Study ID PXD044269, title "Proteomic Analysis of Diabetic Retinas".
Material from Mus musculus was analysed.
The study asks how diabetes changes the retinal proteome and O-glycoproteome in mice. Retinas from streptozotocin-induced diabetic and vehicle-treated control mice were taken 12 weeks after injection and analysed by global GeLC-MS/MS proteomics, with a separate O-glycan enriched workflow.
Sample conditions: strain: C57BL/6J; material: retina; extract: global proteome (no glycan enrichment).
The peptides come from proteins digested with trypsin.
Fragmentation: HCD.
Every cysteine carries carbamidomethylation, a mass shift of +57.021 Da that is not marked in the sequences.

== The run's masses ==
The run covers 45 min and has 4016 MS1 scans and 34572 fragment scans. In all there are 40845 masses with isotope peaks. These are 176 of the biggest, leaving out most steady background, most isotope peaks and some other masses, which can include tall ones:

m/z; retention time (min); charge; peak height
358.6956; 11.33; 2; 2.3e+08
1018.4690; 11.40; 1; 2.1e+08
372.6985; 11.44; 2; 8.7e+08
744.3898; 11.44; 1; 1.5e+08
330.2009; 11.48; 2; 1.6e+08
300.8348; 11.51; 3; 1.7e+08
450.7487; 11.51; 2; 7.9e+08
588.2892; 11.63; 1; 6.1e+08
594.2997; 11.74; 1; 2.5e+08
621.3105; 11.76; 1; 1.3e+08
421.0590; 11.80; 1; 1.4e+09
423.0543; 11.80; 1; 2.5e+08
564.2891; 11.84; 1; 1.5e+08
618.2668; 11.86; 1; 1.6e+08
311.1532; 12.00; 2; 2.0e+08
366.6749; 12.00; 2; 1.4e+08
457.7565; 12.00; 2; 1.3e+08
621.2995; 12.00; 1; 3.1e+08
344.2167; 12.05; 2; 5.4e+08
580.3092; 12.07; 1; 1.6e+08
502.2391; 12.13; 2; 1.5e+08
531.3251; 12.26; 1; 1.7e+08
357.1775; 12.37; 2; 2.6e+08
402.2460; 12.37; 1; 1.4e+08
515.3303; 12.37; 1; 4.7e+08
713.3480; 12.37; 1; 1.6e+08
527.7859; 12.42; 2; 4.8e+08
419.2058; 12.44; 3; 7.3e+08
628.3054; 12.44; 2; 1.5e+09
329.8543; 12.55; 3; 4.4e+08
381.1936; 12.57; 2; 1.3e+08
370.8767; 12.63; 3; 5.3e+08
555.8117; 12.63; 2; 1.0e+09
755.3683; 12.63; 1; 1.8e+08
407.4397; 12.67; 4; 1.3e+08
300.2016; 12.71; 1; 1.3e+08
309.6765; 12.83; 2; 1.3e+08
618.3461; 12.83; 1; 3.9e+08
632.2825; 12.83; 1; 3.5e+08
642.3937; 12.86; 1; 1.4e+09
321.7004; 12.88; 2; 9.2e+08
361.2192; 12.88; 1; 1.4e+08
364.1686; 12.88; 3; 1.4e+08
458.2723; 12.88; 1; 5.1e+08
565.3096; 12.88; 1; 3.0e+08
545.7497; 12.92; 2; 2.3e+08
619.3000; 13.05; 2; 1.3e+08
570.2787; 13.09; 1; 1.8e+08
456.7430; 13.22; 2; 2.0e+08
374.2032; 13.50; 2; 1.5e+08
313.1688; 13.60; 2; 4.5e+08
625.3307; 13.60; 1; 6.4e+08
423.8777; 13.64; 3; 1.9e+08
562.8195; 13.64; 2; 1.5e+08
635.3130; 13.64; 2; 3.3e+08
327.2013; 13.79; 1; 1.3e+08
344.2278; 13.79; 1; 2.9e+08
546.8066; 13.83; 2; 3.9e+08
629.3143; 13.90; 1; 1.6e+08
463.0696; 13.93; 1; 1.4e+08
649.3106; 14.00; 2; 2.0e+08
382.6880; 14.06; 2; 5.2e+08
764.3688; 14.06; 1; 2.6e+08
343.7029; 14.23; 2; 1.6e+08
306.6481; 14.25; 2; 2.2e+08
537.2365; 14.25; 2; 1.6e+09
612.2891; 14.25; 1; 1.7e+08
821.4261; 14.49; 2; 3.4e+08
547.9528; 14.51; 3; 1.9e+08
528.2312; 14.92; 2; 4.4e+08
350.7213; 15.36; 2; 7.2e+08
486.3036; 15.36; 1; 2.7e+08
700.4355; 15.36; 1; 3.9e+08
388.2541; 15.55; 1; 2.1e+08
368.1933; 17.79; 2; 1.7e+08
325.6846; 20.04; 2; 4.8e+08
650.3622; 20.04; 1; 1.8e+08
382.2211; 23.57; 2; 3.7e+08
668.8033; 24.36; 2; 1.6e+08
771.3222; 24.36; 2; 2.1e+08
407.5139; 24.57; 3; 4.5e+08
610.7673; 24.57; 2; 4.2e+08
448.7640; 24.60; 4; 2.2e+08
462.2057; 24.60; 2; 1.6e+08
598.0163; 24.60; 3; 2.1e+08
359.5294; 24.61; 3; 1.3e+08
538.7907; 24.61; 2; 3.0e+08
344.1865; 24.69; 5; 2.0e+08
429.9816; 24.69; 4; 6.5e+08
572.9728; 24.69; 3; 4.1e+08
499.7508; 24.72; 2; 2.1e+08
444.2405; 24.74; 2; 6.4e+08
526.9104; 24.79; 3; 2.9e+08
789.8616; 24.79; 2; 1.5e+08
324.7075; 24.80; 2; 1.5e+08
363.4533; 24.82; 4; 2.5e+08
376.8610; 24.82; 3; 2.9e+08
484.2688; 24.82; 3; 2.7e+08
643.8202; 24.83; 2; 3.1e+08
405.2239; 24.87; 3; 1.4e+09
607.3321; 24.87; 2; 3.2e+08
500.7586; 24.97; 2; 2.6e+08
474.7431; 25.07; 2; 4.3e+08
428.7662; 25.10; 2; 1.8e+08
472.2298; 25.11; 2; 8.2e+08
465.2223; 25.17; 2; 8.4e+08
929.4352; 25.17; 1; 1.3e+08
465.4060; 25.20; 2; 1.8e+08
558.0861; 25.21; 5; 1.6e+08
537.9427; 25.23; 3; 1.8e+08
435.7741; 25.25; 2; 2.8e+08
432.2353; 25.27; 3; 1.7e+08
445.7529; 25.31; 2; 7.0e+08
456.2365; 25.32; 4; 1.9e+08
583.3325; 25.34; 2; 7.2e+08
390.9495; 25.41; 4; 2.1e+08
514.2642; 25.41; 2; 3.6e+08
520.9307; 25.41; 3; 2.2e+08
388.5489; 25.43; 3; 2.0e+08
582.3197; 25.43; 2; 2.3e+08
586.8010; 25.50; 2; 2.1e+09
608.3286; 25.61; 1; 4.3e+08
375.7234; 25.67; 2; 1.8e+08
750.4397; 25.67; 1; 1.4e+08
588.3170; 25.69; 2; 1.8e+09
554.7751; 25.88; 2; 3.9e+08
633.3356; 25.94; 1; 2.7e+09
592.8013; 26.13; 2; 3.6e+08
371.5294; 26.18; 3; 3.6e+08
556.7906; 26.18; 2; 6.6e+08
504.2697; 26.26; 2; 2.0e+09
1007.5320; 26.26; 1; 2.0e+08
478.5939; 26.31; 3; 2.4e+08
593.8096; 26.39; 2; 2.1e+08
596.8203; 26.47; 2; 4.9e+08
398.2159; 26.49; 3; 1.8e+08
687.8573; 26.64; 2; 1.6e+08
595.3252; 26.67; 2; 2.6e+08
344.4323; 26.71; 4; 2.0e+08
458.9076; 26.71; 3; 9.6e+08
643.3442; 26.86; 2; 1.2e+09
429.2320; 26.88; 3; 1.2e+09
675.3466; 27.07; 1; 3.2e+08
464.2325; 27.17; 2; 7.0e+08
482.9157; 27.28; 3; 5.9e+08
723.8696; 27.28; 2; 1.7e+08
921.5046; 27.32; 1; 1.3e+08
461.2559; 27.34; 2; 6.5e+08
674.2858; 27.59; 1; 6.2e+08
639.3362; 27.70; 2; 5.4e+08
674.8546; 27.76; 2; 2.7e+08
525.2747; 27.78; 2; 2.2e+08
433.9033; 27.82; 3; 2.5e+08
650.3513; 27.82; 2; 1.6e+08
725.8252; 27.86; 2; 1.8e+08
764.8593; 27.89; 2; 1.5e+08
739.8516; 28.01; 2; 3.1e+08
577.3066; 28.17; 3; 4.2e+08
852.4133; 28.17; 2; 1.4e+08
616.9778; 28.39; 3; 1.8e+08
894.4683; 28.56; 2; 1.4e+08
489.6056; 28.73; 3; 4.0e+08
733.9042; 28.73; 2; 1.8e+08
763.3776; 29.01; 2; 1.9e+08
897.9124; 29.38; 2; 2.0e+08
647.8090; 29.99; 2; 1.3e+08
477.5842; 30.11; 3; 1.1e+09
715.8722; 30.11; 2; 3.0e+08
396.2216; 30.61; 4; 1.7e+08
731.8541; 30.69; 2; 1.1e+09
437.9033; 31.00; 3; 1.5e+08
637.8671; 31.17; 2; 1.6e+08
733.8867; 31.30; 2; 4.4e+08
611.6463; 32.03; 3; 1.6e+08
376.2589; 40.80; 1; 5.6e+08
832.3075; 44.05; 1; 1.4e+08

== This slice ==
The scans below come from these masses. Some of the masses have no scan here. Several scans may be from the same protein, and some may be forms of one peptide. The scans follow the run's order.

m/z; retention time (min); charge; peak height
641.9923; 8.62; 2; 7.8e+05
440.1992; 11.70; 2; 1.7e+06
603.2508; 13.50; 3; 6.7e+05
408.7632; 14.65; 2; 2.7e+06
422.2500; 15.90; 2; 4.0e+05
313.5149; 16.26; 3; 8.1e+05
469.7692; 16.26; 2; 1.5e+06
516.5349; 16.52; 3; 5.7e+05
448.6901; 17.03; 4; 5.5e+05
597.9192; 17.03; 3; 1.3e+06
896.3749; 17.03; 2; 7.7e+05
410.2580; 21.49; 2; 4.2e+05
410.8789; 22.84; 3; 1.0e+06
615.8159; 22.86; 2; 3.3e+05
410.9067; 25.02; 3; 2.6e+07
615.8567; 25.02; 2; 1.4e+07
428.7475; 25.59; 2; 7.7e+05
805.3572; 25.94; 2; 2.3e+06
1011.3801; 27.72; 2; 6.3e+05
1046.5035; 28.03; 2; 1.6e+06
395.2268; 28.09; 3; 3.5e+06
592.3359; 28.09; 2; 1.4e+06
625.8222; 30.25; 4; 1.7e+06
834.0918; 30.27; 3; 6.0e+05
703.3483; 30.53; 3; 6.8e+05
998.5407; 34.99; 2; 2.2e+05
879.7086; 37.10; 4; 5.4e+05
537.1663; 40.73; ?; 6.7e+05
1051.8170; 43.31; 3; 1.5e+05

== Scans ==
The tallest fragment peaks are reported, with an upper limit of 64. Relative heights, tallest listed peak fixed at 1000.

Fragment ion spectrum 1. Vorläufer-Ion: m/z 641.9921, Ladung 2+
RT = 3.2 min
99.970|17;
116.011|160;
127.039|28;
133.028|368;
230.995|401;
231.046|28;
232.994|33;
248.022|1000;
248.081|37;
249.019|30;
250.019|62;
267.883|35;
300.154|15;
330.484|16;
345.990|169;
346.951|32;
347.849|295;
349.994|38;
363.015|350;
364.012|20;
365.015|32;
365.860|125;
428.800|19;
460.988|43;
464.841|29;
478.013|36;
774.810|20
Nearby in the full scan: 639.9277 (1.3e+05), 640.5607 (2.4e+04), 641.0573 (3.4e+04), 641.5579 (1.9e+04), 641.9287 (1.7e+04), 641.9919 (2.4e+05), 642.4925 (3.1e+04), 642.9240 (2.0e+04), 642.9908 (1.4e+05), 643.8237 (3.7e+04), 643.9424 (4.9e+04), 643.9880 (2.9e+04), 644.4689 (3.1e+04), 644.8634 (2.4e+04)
Fragment ions: none made
Candidates, best first: no reliable match

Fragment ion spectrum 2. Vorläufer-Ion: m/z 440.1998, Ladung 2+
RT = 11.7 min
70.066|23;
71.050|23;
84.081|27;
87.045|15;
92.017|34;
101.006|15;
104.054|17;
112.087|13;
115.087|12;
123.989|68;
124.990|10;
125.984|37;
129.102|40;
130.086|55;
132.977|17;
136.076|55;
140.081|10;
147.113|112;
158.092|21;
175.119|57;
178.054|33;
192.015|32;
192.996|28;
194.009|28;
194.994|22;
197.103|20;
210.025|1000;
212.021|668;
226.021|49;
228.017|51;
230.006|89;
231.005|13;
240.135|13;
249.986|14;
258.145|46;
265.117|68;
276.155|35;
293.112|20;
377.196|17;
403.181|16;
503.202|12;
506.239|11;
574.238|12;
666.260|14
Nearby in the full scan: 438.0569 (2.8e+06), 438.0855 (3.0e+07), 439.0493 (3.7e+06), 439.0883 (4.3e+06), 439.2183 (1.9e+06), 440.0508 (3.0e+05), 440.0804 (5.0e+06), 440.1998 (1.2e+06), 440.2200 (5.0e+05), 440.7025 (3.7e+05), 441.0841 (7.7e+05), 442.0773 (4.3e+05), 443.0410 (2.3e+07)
Fragment ions: 175.119 = y1 +R | 377.196 = y3 +AM | 506.239 = y4 +E | 503.202 = b4 | 574.238 = b5 +A | 158.092 = y1-17 | 197.103 = b2-17 | 104.054 = Imm-M | 112.087 = Imm-R-17
Candidates, best first:
1. GRCEAMR: probable
Source protein: Glutathione S-transferase P 1 (Gstp1, P19157) (or a close relative)

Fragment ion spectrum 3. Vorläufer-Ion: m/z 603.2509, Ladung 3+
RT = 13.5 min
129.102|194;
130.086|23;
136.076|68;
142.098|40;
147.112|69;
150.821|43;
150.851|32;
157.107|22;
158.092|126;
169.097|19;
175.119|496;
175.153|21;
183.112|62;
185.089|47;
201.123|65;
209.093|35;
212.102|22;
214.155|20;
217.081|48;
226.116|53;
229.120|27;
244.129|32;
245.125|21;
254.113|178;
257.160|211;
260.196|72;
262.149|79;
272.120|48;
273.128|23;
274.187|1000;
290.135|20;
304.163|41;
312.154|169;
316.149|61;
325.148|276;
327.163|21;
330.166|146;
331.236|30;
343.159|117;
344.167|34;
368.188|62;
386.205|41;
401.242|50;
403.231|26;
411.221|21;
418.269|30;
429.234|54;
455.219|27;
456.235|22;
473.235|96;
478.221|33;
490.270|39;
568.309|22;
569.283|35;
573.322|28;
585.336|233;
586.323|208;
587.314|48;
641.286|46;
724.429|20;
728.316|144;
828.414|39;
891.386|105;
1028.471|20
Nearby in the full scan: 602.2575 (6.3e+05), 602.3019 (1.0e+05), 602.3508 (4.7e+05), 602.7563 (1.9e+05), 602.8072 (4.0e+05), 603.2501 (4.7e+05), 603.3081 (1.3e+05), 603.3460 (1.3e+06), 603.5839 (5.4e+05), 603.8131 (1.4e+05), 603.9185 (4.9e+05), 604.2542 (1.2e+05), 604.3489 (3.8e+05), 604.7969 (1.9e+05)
Fragment ions: 175.119 = y1 +R | 262.149 = y2 +S | 478.221 = y4 +SE | 641.286 = y5 +Y | 728.316 = y6 +S | 891.386 = y7 +Y | 244.129 = b2 +DK | 157.107 = y1-18 | 158.092 = y1-17 | 245.125 = y2-17 | 226.116 = b2-18 | 136.076 = Imm-Y
Candidates, best first:
1. DKMM(+15.99)NGSHYSYSESR: possible
2. DKM(+15.99)MNGSHYSYSESR: possible
Source protein: Parkinson disease protein 7 homolog (Park7, Q99LX0)

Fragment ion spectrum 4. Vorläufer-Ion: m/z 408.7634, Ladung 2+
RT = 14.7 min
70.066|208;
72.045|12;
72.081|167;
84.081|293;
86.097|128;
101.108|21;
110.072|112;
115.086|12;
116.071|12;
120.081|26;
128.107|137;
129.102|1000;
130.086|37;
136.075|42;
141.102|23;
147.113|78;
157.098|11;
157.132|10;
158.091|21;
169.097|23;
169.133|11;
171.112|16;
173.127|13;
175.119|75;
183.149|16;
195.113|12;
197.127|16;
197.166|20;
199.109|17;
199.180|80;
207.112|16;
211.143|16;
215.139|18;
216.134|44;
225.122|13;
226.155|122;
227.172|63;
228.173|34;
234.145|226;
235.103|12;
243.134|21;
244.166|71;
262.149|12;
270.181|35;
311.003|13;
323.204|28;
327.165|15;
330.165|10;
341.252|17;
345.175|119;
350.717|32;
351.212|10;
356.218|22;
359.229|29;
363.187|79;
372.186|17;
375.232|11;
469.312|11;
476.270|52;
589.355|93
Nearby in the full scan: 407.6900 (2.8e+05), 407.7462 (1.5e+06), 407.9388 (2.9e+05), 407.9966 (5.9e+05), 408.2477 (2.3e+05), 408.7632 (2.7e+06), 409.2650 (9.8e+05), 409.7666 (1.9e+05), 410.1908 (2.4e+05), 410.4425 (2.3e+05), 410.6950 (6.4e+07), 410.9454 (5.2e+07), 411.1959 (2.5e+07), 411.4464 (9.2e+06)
Fragment ions: 147.113 = y1 +K | 234.145 = y2 +S | 363.187 = y3 +E | 476.270 = y4 +I | 589.355 = y5 +L | 359.229 = y6^2 +K | 228.173 = b2 +VK | 341.252 = b3 +L | 129.102 = y1-18 | 130.086 = y1-17 | 216.134 = y2-18 | 345.175 = y3-18 | 350.717 = y6-17^2 | 211.143 = b2-17 | 330.165 = int IES | 356.218 = int LIE | 72.081 = Imm-V | 84.081 = Imm-K-17 | 86.097 = Imm-L/I | 101.108 = Imm-K
Candidates, best first:
1. VKLIESK: confident
Source protein: Thioredoxin (Txn, P10639) (or a close relative)

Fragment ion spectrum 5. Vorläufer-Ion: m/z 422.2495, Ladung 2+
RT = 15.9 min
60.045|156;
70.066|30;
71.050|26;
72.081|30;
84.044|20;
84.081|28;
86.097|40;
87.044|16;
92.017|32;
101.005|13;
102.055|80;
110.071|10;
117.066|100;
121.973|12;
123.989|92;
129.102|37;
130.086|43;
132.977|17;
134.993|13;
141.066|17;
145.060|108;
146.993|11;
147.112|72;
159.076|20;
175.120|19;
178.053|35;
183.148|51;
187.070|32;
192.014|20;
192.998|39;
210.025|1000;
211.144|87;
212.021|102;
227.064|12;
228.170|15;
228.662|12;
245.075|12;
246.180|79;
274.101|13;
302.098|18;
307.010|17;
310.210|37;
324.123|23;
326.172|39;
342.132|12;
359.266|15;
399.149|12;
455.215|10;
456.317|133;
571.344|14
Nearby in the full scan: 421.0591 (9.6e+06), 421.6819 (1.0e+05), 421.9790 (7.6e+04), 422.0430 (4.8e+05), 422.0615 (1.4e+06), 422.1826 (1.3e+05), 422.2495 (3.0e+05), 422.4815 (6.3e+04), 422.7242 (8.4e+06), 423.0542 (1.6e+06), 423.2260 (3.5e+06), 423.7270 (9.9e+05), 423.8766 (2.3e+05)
Fragment ions: 147.112 = y1 +K | 246.180 = y2 +V | 359.266 = y3 +L | 456.317 = y4 +P | 228.662 = y4^2 | 571.344 = y5 +D | 145.060 = b2 +GS | 129.102 = y1-18 | 130.086 = y1-17 | 228.170 = y2-18 | 117.066 = a2 | 310.210 = int PLV | 326.172 = int DPL | 60.045 = Imm-S | 70.066 = Imm-P | 72.081 = Imm-V | 84.081 = Imm-K-17 | 86.097 = Imm-L/I
Candidates, best first:
1. GSKDPLVK: confident
Source protein: SH2 domain-containing adapter protein E (She, Q8BSD5)

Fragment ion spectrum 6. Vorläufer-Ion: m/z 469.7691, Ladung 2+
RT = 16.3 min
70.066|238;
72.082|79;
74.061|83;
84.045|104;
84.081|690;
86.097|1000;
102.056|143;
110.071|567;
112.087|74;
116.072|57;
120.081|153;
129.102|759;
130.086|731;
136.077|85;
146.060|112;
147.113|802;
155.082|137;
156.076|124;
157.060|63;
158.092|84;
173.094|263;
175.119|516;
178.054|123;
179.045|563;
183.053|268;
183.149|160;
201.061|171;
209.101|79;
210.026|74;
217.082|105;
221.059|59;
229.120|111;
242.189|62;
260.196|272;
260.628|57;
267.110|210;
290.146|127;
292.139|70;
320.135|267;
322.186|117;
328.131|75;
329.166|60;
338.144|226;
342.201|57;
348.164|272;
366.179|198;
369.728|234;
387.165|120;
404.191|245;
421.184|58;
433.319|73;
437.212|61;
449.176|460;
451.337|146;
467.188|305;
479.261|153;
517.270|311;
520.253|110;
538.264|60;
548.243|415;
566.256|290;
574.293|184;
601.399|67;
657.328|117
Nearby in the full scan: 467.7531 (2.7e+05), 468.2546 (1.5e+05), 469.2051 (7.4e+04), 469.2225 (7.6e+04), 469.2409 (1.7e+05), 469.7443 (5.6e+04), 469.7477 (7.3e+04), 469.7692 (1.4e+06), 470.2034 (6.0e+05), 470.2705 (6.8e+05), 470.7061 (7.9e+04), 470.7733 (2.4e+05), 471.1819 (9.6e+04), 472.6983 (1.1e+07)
Fragment ions: 147.113 = y1 +K | 260.196 = y2 +L | 369.728 = y6^2 | 338.144 = b3 +EAH | 467.188 = b4 +E | 566.256 = b5 +V | 129.102 = y1-18 | 130.086 = y1-17 | 320.135 = b3-18 | 449.176 = b4-18 | 548.243 = b5-18 | 102.056 = a1 | 173.094 = a2 | 538.264 = a5 | 209.101 = int AH | 229.120 = int EV | 267.110 = int HE | 342.201 = int EVI | 348.164 = int HEV-18 | 366.179 = int HEV | 437.212 = int AHEV | 479.261 = int HEVI | 72.082 = Imm-V | 84.045 = Imm-E-18 | 84.081 = Imm-K-17 | 86.097 = Imm-L/I | 110.071 = Imm-H
Candidates, best first:
1. EAHEVILK: confident
Source protein: Glutathione S-transferase theta-1 (Gstt1, Q64471)

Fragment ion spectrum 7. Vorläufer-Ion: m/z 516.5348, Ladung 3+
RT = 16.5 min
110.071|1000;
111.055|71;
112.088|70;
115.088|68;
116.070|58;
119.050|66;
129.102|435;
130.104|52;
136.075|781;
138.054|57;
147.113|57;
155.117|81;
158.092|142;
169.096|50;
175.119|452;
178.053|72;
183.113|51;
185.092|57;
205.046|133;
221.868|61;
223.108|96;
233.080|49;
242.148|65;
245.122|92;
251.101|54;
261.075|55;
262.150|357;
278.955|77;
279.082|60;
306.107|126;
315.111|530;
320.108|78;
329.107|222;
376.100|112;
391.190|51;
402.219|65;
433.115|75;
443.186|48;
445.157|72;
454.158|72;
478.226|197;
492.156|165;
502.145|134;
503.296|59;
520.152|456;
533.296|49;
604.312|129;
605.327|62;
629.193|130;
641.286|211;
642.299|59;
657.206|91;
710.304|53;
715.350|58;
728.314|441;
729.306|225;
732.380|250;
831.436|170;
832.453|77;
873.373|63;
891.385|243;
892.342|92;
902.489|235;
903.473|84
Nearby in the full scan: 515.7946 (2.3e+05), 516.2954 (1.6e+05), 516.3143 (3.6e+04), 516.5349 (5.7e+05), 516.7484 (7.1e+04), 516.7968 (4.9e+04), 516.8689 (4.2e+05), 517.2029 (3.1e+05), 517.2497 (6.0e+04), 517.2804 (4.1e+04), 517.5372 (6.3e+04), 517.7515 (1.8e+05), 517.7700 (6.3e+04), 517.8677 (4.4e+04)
Fragment ions: 175.119 = y1 +R | 262.150 = y2 +S | 391.190 = y3 +E | 478.226 = y4 +S | 641.286 = y5 +Y | 728.314 = y6 +S | 891.385 = y7 +Y | 279.082 = b2 +M(+15.99)M | 376.100 = b3 +N(-17.03) | 433.115 = b4 +G | 520.152 = b5 +S | 657.206 = b6 +H | 329.107 = b6^2 | 454.158 = b8^2 +YS | 158.092 = y1-17 | 245.122 = y2-17 | 710.304 = y6-18 | 873.373 = y7-18 | 261.075 = b2-18 | 502.145 = b5-18 | 320.108 = b6-18^2 | 445.157 = b8-18^2 | 492.156 = a5 | 223.108 = int YS-28 | 251.101 = int YS | 110.071 = Imm-H | 112.088 = Imm-R-17 | 136.075 = Imm-Y
Candidates, best first:
1. M(+15.99)MN(-17.03)GSHYSYSESR: possible
2. MM(+15.99)N(-17.03)GSHYSYSESR: unlikely
Source protein: Parkinson disease protein 7 homolog (Park7, Q99LX0), if the peptide is right

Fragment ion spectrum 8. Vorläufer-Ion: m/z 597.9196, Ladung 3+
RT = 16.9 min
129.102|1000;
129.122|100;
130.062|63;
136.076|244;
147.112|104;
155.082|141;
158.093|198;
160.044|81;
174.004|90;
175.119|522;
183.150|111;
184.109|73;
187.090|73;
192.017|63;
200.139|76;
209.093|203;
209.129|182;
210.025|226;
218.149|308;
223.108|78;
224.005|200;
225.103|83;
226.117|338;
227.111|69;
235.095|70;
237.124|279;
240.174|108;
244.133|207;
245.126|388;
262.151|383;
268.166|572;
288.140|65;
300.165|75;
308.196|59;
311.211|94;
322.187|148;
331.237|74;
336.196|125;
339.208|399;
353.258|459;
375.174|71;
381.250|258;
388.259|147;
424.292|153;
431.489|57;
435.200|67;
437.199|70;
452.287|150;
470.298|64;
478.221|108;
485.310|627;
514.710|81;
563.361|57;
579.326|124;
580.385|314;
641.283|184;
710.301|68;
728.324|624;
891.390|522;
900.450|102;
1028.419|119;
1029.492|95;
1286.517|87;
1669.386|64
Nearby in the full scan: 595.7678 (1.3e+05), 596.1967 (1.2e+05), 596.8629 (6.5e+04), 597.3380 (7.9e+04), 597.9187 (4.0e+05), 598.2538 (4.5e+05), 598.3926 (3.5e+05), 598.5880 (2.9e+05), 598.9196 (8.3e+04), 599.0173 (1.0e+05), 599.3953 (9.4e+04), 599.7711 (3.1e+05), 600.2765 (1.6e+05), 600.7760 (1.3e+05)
Fragment ions: 175.119 = y1 +R | 262.151 = y2 +S | 478.221 = y4 +SE | 641.283 = y5 +Y | 728.324 = y6 +S | 891.390 = y7 +Y | 1286.517 = y11 | 244.133 = b2 +DK | 375.174 = b3 +M | 158.093 = y1-17 | 245.126 = y2-17 | 710.301 = y6-18 | 437.199 = y7-18^2 | 226.117 = b2-18 | 136.076 = Imm-Y
Candidates, best first:
1. DKMMNGSHYSYSESR: confident
Source protein: Parkinson disease protein 7 homolog (Park7, Q99LX0)

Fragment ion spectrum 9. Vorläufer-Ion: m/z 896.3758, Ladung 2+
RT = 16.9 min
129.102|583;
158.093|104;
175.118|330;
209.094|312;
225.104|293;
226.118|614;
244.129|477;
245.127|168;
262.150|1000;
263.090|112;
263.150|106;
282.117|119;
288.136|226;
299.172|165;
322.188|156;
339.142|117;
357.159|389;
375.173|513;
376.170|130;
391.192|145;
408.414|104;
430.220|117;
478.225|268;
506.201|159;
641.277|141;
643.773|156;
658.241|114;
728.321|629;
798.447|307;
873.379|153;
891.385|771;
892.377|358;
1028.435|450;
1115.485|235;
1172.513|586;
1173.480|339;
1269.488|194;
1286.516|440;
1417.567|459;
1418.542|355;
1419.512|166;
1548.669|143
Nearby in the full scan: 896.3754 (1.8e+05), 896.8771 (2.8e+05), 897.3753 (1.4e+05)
The same neutral mass as scan 8, at another charge and at about the same time. The peaks in common include scan 8's b3, y1, y2, y4, y5, y6, y7 and y11.
Fragment ions: 175.118 = y1 +R | 262.150 = y2 +S | 391.192 = y3 +E | 478.225 = y4 +S | 641.277 = y5 +Y | 728.321 = y6 +S | 891.385 = y7 +Y | 1028.435 = y8 +H | 1115.485 = y9 +S | 1172.513 = y10 +G | 1286.516 = y11 +N | 643.773 = y11^2 | 1417.567 = y12 +M | 244.129 = b2 +DK | 375.173 = b3 +M | 506.201 = b4 +M | 158.093 = y1-17 | 245.127 = y2-17 | 873.379 = y7-18 | 1269.488 = y11-17 | 226.118 = b2-18 | 357.159 = b3-18 | 263.090 = int MM | 282.117 = int GSH
Candidates, best first:
1. DKMMNGSHYSYSESR: confident
Source protein: Parkinson disease protein 7 homolog (Park7, Q99LX0)

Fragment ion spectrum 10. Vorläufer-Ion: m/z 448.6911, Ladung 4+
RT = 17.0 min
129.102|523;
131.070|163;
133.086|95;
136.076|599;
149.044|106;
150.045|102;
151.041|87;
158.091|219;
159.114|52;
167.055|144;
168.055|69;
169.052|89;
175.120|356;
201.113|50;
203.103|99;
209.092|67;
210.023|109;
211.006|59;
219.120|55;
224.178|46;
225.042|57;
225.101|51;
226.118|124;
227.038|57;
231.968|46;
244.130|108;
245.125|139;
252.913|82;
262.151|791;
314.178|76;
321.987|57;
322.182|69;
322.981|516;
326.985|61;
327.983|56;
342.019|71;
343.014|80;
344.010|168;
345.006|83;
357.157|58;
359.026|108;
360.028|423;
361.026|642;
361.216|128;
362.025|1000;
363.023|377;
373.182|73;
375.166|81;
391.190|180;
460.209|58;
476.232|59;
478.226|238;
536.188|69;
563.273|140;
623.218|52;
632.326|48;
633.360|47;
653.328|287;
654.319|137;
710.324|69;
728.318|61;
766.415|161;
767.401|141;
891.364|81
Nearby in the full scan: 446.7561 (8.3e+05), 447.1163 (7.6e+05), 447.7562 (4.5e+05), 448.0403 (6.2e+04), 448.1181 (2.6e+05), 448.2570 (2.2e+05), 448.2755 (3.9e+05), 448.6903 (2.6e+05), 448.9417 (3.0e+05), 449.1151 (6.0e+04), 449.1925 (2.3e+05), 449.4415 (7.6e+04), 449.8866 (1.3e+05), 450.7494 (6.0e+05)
Same neutral mass as scan 8, at another charge and at about the same time. Recurring here: scan 8's b2, b3, y1, y2, y4 and y6.
Fragment ions: 175.120 = y1 +R | 262.151 = y2 +S | 391.190 = y3 +E | 478.226 = y4 +S | 728.318 = y6 +SY | 244.130 = b2 +DK | 375.166 = b3 +M | 158.091 = y1-17 | 245.125 = y2-17 | 373.182 = y3-18 | 460.209 = y4-18 | 710.324 = y6-18 | 226.118 = b2-18 | 357.157 = b3-18 | 136.076 = Imm-Y
Candidates, best first:
1. DKMMNGSHYSYSESR: confident
Source protein: Parkinson disease protein 7 homolog (Park7, Q99LX0)

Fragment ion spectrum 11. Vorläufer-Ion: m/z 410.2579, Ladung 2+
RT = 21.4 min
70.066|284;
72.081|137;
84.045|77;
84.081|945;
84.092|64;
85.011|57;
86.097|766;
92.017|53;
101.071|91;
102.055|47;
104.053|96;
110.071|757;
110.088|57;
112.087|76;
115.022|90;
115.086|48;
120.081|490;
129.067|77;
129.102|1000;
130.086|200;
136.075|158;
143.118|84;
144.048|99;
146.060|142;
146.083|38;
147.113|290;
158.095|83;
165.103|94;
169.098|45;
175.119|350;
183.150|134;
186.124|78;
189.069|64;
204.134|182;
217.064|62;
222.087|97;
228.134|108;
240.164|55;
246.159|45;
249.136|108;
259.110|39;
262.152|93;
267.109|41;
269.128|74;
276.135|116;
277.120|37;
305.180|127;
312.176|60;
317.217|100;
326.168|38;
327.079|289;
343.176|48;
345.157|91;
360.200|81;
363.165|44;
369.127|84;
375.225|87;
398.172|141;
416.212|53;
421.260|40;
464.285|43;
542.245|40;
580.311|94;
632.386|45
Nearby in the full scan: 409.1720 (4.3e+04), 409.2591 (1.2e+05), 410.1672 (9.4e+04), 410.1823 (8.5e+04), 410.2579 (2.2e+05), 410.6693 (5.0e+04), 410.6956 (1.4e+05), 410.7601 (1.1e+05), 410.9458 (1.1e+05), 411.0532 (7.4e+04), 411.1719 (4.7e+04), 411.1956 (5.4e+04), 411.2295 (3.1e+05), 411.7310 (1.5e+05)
Fragment ions: 147.113 = y1 +K | 204.134 = y2 +G | 317.217 = y3 +L | 464.285 = y4 +F | 129.102 = y1-18 | 130.086 = y1-17 | 186.124 = y2-18 | 72.081 = Imm-V | 84.045 = Imm-Q-17 | 84.081 = Imm-K-17 | 86.097 = Imm-L/I | 101.071 = Imm-Q | 120.081 = Imm-F
Candidates, best first:
1. KVQFLGK: likely
Source protein: Trafficking protein particle complex subunit 2 (Trappc2, Q9CQP2), if the peptide is right

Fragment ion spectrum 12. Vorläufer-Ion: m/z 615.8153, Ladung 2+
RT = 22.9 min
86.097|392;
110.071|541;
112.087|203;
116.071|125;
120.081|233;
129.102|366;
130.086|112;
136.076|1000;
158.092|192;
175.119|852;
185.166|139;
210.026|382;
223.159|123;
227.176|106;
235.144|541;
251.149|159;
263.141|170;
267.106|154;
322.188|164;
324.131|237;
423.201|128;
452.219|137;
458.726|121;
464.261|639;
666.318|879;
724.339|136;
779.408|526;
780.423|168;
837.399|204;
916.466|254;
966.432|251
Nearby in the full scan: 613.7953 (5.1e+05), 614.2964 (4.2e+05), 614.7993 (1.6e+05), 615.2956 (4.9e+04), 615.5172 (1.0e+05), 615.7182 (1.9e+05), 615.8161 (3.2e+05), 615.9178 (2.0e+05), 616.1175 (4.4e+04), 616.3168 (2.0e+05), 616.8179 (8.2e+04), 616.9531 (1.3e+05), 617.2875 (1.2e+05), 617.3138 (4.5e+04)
Fragment ions: 175.119 = y1 +R | 464.261 = y4 +AFA | 666.318 = y6 +SD | 779.408 = y7 +L | 916.466 = y8 +H | 452.219 = b4 | 158.092 = y1-17 | 251.149 = int HL | 267.106 = int EH | 324.131 = int GEH | 86.097 = Imm-L/I | 110.071 = Imm-H | 112.087 = Imm-R-17 | 120.081 = Imm-F
Candidates, best first:
1. KGEHLSDAFAR: confident
Source protein: Glutathione S-transferase theta-1 (Gstt1, Q64471)

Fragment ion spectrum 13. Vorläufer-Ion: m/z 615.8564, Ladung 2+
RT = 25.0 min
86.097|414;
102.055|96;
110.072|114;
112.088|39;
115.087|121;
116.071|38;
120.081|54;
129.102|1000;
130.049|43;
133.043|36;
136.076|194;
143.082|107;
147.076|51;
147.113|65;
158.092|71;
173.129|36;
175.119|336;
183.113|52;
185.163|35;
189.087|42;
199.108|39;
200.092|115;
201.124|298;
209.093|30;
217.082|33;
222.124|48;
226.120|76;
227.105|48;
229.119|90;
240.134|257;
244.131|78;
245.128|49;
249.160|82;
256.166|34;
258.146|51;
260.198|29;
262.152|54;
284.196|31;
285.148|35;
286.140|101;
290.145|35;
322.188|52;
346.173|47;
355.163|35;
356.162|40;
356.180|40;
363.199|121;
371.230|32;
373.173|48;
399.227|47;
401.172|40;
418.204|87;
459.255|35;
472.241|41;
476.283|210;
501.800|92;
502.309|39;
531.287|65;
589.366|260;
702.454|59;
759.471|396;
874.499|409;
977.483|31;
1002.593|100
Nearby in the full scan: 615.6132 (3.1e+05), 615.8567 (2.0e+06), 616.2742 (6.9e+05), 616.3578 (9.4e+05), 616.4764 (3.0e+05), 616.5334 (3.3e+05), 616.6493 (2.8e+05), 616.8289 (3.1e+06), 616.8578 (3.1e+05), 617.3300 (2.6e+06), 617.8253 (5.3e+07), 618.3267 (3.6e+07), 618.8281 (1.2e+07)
Fragment ions: 175.119 = y1 +R | 262.152 = y2 +S | 363.199 = y3 +T | 476.283 = y4 +L | 589.366 = y5 +I | 702.454 = y6 +L | 759.471 = y7 +G | 874.499 = y8 +D | 1002.593 = y9 +K | 501.800 = y9^2 | 229.119 = b2 +VE | 472.241 = b4 +KD | 158.092 = y1-17 | 245.128 = y2-17 | 346.173 = y3-17 | 459.255 = y4-17 | 371.230 = y7-18^2 | 201.124 = a2 | 189.087 = int TS | 240.134 = int EK-18 | 244.131 = int KD | 258.146 = int EK | 284.196 = int GLI | 286.140 = int DGL | 355.163 = int EKD-18 | 373.173 = int EKD | 399.227 = int DGLI | 86.097 = Imm-L/I | 102.055 = Imm-E | 112.088 = Imm-R-17
Candidates, best first:
1. VEKDGLILTSR: confident
Source protein: Parkinson disease protein 7 homolog (Park7, Q99LX0)

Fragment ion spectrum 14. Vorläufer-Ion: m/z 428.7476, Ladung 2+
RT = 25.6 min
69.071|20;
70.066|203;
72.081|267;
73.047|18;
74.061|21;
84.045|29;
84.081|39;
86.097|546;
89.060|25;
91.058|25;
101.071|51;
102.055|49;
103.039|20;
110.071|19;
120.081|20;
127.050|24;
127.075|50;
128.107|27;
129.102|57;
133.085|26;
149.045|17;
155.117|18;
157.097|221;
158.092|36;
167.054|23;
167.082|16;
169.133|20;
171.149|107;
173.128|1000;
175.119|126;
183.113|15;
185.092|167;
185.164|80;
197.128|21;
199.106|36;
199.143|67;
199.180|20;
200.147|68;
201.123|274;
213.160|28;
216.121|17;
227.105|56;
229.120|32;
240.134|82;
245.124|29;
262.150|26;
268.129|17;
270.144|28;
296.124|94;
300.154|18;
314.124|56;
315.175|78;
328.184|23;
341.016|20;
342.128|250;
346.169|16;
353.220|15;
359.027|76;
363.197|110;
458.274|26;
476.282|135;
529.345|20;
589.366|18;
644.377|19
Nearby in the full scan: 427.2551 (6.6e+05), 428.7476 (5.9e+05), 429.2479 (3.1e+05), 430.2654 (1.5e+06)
Compared with scan 13, this peptide measures about 374.22 Da lighter. The peaks in common include that scan's y1, y2, y3, y4 and y5.
Fragment ions: 175.119 = y1 +R | 262.150 = y2 +S | 363.197 = y3 +T | 476.282 = y4 +L | 589.366 = y5 +I | 268.129 = b3 +D(-18.01)GL | 158.092 = y1-17 | 245.124 = y2-17 | 346.169 = y3-17 | 458.274 = y4-18 | 127.050 = a2 | 240.134 = a3 | 74.061 = Imm-T | 86.097 = Imm-L/I
Candidates, best first:
1. D(-18.01)GLILTSR: likely
Source protein: Parkinson disease protein 7 homolog (Park7, Q99LX0), if the peptide is right

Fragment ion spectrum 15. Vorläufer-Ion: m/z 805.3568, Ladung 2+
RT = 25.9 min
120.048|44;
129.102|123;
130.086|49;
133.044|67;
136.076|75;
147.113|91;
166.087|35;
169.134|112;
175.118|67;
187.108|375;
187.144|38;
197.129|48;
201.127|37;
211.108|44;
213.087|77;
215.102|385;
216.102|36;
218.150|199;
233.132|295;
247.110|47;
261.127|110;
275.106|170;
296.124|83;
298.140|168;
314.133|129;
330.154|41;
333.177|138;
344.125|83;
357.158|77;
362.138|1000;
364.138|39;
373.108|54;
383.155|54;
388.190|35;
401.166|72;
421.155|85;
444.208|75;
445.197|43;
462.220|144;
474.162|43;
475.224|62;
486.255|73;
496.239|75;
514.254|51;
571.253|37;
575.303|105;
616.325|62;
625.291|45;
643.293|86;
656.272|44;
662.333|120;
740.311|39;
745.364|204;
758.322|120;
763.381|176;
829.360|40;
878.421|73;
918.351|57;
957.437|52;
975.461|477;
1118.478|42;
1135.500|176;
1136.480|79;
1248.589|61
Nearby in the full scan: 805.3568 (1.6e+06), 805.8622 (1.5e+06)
Fragment ions: 147.113 = y1 +K | 218.150 = y2 +A | 333.177 = y3 +D | 462.220 = y4 +E | 575.303 = y5 +L | 662.333 = y6 +S | 763.381 = y7 +T | 878.421 = y8 +D | 975.461 = y9 +P | 1135.500 = y10 +C | 1248.589 = y11 +I | 215.102 = b2 +DV | 362.138 = b3 +M(+15.99) | 475.224 = b4 +I | 129.102 = y1-18 | 130.086 = y1-17 | 444.208 = y4-18 | 445.197 = y4-17 | 745.364 = y7-18 | 1118.478 = y10-17 | 298.140 = b3-64 | 344.125 = b3-18 | 571.253 = b5-64 | 187.108 = a2 | 213.087 = int PD | 233.132 = int M(+15.99)I-28 | 247.110 = int VM(+15.99) | 261.127 = int M(+15.99)I | 296.124 = int PDT-18 | 314.133 = int PDT | 401.166 = int PDTS | 421.155 = int M(+15.99)IC | 474.162 = int CPDT | 514.254 = int PDTSL | 643.293 = int PDTSLE | 133.044 = Imm-C(cam)
Candidates, best first:
1. DVM(+15.99)ICPDTSLEDAK: confident
Source protein: Parkinson disease protein 7 homolog (Park7, Q99LX0)

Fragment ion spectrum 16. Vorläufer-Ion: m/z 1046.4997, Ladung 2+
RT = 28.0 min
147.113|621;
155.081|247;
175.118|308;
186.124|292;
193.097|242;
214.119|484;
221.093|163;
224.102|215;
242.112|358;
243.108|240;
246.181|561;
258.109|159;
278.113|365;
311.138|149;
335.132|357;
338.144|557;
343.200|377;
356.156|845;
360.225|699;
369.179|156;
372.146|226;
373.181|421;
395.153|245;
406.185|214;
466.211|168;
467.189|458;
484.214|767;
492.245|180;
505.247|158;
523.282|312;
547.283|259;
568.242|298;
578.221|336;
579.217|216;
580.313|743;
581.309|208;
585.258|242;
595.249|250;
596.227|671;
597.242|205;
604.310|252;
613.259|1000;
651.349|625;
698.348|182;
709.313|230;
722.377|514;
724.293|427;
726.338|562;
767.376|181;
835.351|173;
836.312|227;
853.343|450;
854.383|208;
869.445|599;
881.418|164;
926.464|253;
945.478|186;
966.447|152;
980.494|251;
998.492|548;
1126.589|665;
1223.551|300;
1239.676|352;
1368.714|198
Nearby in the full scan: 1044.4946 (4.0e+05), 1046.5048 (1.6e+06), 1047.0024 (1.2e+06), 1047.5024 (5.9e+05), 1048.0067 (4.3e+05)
Fragment ions: 147.113 = y1 +K | 246.181 = y2 +V | 360.225 = y3 +N | 523.282 = y4 +Y | 580.313 = y5 +G | 651.349 = y6 +A | 722.377 = y7 +A | 869.445 = y8 +F | 998.492 = y9 +E | 1126.589 = y10 +K | 1239.676 = y11 +I | 1368.714 = y12 +E | 926.464 = y17^2 | 395.153 = b4 | 596.227 = b6 +SN | 724.293 = b7 +Q | 853.343 = b8 +E | 1223.551 = b11 +IKE | 343.200 = y3-17 | 980.494 = y9-18 | 578.221 = b6-18 | 836.312 = b8-17 | 155.081 = int PG | 186.124 = int NV-28 | 193.097 = int GY-28 | 214.119 = int NV | 221.093 = int GY | 224.102 = int PGS-18 | 242.112 = int PGS | 243.108 = int NQ | 258.109 = int QE | 278.113 = int YN | 335.132 = int GYN | 356.156 = int PGSN | 484.214 = int PGSNQ | 613.259 = int PGSNQE
Candidates, best first:
1. (-17.03)-QEPGSNQEIKEFAAGYNVK: confident
Source protein: Phospholipid hydroperoxide glutathione peroxidase GPX4 (Gpx4, O70325)

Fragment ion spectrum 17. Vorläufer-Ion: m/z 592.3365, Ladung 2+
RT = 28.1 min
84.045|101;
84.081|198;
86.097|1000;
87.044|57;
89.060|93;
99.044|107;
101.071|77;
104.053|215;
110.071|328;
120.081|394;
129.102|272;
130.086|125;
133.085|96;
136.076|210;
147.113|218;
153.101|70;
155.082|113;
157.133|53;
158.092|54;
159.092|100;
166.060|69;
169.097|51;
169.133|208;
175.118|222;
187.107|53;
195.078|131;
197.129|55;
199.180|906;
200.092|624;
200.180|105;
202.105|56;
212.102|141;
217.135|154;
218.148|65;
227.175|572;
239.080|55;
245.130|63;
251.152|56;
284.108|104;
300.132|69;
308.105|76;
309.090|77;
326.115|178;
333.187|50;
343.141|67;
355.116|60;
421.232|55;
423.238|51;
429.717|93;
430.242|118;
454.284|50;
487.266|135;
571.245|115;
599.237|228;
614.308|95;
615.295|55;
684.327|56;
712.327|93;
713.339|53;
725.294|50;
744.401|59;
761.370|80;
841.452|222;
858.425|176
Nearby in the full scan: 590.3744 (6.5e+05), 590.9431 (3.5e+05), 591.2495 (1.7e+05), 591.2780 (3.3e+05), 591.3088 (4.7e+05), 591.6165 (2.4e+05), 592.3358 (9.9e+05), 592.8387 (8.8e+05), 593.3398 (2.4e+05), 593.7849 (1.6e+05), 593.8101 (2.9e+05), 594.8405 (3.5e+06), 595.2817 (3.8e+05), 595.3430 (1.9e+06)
Fragment ions: 147.113 = y1 +K | 614.308 = y5 | 761.370 = y6 +F | 858.425 = y7 +P | 429.717 = y7^2 | 227.175 = b2 +LI | 129.102 = y1-18 | 130.086 = y1-17 | 199.180 = a2 | 169.133 = int VP-28 | 197.129 = int VP | 217.135 = int PF-28 | 245.130 = int PF | 308.105 = int FC | 355.116 = int CGH | 599.237 = int PFCGH | 712.327 = int PFCGHI | 84.081 = Imm-K-17 | 86.097 = Imm-L/I | 110.071 = Imm-H | 120.081 = Imm-F
Candidates, best first:
1. LIVPFCGHIK: confident
Source protein: Galectin-related protein (Lgalsl, Q8VED9)

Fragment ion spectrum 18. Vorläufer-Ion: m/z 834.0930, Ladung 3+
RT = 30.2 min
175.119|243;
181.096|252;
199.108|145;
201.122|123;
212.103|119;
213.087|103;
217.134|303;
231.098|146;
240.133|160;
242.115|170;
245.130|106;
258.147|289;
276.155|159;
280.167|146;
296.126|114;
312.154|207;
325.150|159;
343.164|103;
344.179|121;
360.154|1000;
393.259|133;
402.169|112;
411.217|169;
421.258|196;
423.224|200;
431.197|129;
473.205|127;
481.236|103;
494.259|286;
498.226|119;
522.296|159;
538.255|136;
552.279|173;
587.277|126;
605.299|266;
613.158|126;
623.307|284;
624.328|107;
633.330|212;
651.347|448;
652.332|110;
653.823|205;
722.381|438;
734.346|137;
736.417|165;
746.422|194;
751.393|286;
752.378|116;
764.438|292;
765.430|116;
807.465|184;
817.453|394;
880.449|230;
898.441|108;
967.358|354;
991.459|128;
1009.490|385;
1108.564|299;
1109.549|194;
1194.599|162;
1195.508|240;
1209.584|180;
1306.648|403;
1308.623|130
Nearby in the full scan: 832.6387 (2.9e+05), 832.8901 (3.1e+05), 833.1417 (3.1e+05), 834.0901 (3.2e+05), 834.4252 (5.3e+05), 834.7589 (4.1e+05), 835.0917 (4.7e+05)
Fragment ions: 276.155 = y2 +EK | 423.224 = y3 +F | 494.259 = y4 +A | 623.307 = y5 +E | 312.154 = y5^2 | 751.393 = y6 +K | 880.449 = y7 +E | 1009.490 = y8 +E | 1108.564 = y9 +V | 1209.584 = y10 +T | 605.299 = y10^2 | 1306.648 = y11 +P | 653.823 = y11^2 | 421.258 = b4 | 522.296 = b5 +T | 651.347 = b6 +E | 764.438 = b7 +L | 1194.599 = b11 | 258.147 = y2-18 | 991.459 = y8-18 | 633.330 = b6-18 | 746.422 = b7-18 | 817.453 = b8-18 | 393.259 = a4 | 181.096 = int PT-18 | 199.108 = int PT | 201.122 = int TV | 213.087 = int DP | 217.134 = int PF-28 | 231.098 = int TE | 245.130 = int PF | 344.179 = int TEL | 360.154 = int PFD | 481.236 = int LHTE
Candidates, best first:
1. IGLHTELAPFDPTVEEKEAFEK: confident
Source protein: Secretoglobin family 2B member 2 (Scgb2b2, Q6UGQ3)

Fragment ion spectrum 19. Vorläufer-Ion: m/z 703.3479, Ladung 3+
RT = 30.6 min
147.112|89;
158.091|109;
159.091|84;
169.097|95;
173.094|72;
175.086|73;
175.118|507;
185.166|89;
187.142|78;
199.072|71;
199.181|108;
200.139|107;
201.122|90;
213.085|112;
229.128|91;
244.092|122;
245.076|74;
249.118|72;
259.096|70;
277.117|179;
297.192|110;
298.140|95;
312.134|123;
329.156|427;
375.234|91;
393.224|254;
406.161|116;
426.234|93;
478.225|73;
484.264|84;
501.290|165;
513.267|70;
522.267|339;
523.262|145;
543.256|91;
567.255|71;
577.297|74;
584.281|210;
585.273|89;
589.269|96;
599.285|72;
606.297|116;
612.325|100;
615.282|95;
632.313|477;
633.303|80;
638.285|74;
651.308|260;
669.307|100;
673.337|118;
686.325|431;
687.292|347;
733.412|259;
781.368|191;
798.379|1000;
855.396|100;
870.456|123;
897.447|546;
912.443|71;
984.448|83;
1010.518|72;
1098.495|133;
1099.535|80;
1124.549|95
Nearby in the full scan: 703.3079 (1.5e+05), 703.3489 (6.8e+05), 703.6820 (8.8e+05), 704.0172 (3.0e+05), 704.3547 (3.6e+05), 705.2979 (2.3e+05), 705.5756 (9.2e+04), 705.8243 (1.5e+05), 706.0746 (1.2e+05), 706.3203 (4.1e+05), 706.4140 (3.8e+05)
Fragment ions: 175.118 = y1 +R | 393.224 = y3 +FA | 522.267 = y4 +E | 651.308 = y5 +E | 798.379 = y6 +F | 897.447 = y7 +V | 1010.518 = y8 +L | 169.097 = b2 +PA | 297.192 = b3 +K | 426.234 = b4 +E | 513.267 = b5 +S | 612.325 = b6 +V | 984.448 = b9 +QDE | 1098.495 = b10 +N | 606.297 = b11^2 +L | 158.091 = y1-17 | 229.128 = y2-17 | 633.303 = y5-18 | 200.139 = int AK | 244.092 = int QD | 245.076 = int DE | 277.117 = int FE | 406.161 = int FEE
Candidates, best first:
1. PAKESVQDENLVFEEFAR: confident
Source protein: S-arrestin (Sag, P20443)

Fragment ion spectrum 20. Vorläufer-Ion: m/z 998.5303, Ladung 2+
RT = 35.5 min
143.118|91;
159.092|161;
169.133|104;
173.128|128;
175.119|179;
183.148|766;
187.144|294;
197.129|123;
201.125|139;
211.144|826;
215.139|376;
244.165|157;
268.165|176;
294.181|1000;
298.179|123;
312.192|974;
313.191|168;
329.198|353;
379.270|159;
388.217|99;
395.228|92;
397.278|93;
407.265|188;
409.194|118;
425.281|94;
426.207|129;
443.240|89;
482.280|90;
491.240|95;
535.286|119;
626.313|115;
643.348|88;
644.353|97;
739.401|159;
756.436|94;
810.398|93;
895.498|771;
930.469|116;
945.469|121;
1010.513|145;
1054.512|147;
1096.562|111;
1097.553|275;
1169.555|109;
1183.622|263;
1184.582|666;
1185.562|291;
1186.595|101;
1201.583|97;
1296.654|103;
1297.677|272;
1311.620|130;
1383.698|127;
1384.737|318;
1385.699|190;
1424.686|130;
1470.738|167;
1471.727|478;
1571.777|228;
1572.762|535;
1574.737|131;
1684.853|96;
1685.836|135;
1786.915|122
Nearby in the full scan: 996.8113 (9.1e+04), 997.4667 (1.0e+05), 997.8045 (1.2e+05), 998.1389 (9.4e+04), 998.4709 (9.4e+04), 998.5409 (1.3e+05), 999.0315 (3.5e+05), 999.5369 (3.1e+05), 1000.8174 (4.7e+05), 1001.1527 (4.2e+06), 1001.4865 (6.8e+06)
Fragment ions: none made
Candidates, best first: no confident match

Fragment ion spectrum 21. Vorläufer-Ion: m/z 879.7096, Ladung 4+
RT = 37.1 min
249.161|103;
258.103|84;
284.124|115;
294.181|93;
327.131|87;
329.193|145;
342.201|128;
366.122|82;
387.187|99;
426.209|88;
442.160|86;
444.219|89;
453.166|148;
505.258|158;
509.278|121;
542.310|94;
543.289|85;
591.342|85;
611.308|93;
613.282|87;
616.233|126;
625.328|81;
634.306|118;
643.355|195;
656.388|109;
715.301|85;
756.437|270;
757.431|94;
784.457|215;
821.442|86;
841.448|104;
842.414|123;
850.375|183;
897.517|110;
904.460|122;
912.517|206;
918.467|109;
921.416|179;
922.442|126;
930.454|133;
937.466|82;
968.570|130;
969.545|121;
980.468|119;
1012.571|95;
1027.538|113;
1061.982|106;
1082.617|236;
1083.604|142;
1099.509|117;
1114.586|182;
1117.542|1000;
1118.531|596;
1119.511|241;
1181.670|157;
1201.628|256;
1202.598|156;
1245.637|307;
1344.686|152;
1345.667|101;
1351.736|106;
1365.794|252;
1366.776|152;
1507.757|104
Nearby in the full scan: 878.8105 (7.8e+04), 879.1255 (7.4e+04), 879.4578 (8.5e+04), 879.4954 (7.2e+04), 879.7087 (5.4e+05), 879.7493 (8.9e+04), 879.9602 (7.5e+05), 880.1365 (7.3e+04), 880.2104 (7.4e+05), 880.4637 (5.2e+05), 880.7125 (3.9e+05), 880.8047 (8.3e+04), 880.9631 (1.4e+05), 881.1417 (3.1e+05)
Fragment ions: 505.258 = y4 | 634.306 = y5 +E | 850.375 = y7 +SE | 921.416 = y8 +A | 1117.542 = y10 +PV | 1245.637 = y11 +K | 1344.686 = y12 +V | 1507.757 = y13 +Y | 980.468 = y17^2 | 1061.982 = y18^2 +Y | 1118.531 = y19^2 +L | 656.388 = b6 | 784.457 = b7 +Q | 968.570 = b9 +IA | 1082.617 = b10 +N | 1181.670 = b11 +V | 591.342 = b11^2 | 387.187 = y3-17 | 1099.509 = y10-18 | 327.131 = int YY | 442.160 = int DYY | 613.282 = int PVASEE
Candidates, best first:
1. IKVSVEQIANVVLYSSDYYVKPVASEETQEK: confident
Source protein: S-arrestin (Sag, P20443)

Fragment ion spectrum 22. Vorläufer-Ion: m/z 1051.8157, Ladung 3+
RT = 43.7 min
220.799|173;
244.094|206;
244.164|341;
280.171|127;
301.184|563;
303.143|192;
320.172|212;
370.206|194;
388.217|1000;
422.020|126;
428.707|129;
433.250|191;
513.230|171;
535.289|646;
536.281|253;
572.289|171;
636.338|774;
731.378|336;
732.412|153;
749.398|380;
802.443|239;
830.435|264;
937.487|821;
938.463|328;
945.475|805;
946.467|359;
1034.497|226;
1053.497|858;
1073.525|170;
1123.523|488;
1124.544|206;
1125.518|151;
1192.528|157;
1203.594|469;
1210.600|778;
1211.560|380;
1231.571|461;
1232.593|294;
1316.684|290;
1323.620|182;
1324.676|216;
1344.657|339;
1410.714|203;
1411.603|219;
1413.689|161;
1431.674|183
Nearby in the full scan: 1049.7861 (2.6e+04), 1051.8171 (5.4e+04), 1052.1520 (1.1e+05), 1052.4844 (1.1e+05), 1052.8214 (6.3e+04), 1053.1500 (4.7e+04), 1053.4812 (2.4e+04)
Fragment ions: none made
Candidates, best first: unassigned

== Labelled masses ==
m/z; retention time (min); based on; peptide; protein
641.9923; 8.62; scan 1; unknown; -
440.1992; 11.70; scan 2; GRCEAMR; Gstp1 (or a close relative)
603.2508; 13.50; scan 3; DKMM(+15.99)NGSHYSYSESR (site uncertain); Park7
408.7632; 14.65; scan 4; VKLIESK; Txn (or a close relative)
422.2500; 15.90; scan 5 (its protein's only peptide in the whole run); GSKDPLVK; She (rests on one peptide)
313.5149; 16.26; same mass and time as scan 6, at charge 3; EAHEVILK; Gstt1
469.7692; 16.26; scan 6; EAHEVILK; Gstt1
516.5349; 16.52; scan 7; M(+15.99)MN(-17.03)GSHYSYSESR (only a guess); Park7, if the peptide is right
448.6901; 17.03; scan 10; DKMMNGSHYSYSESR; Park7
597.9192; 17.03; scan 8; DKMMNGSHYSYSESR; Park7
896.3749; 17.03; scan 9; DKMMNGSHYSYSESR; Park7
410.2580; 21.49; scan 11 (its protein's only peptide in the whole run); KVQFLGK (uncertain); Trappc2, if the peptide is right (rests on one peptide)
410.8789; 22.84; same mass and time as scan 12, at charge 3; KGEHLSDAFAR; Gstt1
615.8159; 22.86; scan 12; KGEHLSDAFAR; Gstt1
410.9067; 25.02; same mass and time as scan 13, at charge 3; VEKDGLILTSR; Park7
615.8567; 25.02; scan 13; VEKDGLILTSR; Park7
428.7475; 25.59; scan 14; D(-18.01)GLILTSR (uncertain); Park7, if the peptide is right
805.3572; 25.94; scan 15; DVM(+15.99)ICPDTSLEDAK; Park7
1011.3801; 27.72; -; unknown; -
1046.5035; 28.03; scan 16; (-17.03)-QEPGSNQEIKEFAAGYNVK; Gpx4
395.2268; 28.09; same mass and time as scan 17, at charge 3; LIVPFCGHIK; Lgalsl
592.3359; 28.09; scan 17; LIVPFCGHIK; Lgalsl
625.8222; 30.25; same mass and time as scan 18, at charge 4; IGLHTELAPFDPTVEEKEAFEK; Scgb2b2
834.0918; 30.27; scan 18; IGLHTELAPFDPTVEEKEAFEK; Scgb2b2
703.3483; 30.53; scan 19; PAKESVQDENLVFEEFAR; Sag
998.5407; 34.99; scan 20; unknown; -
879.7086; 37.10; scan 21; IKVSVEQIANVVLYSSDYYVKPVASEETQEK; Sag
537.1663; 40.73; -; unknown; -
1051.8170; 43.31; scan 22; unknown; -

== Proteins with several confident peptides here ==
- Scans 3, 8, 9, 10, 13 and 15: 3 peptides of Parkinson disease protein 7 homolog (Park7, Q99LX0). These scans cover residues 49-62 and 131-156 of its 189 residues. Scans 7 and 14 may belong here too.
- Scans 6 and 12: 2 peptides of Glutathione S-transferase theta-1 (Gstt1, Q64471). These scans cover residues 37-47 and 209-216 of its 240 residues.
- Scans 19 and 21: 2 peptides of S-arrestin (Sag, P20443). These scans cover residues 238-268 and 364-381 of its 403 residues.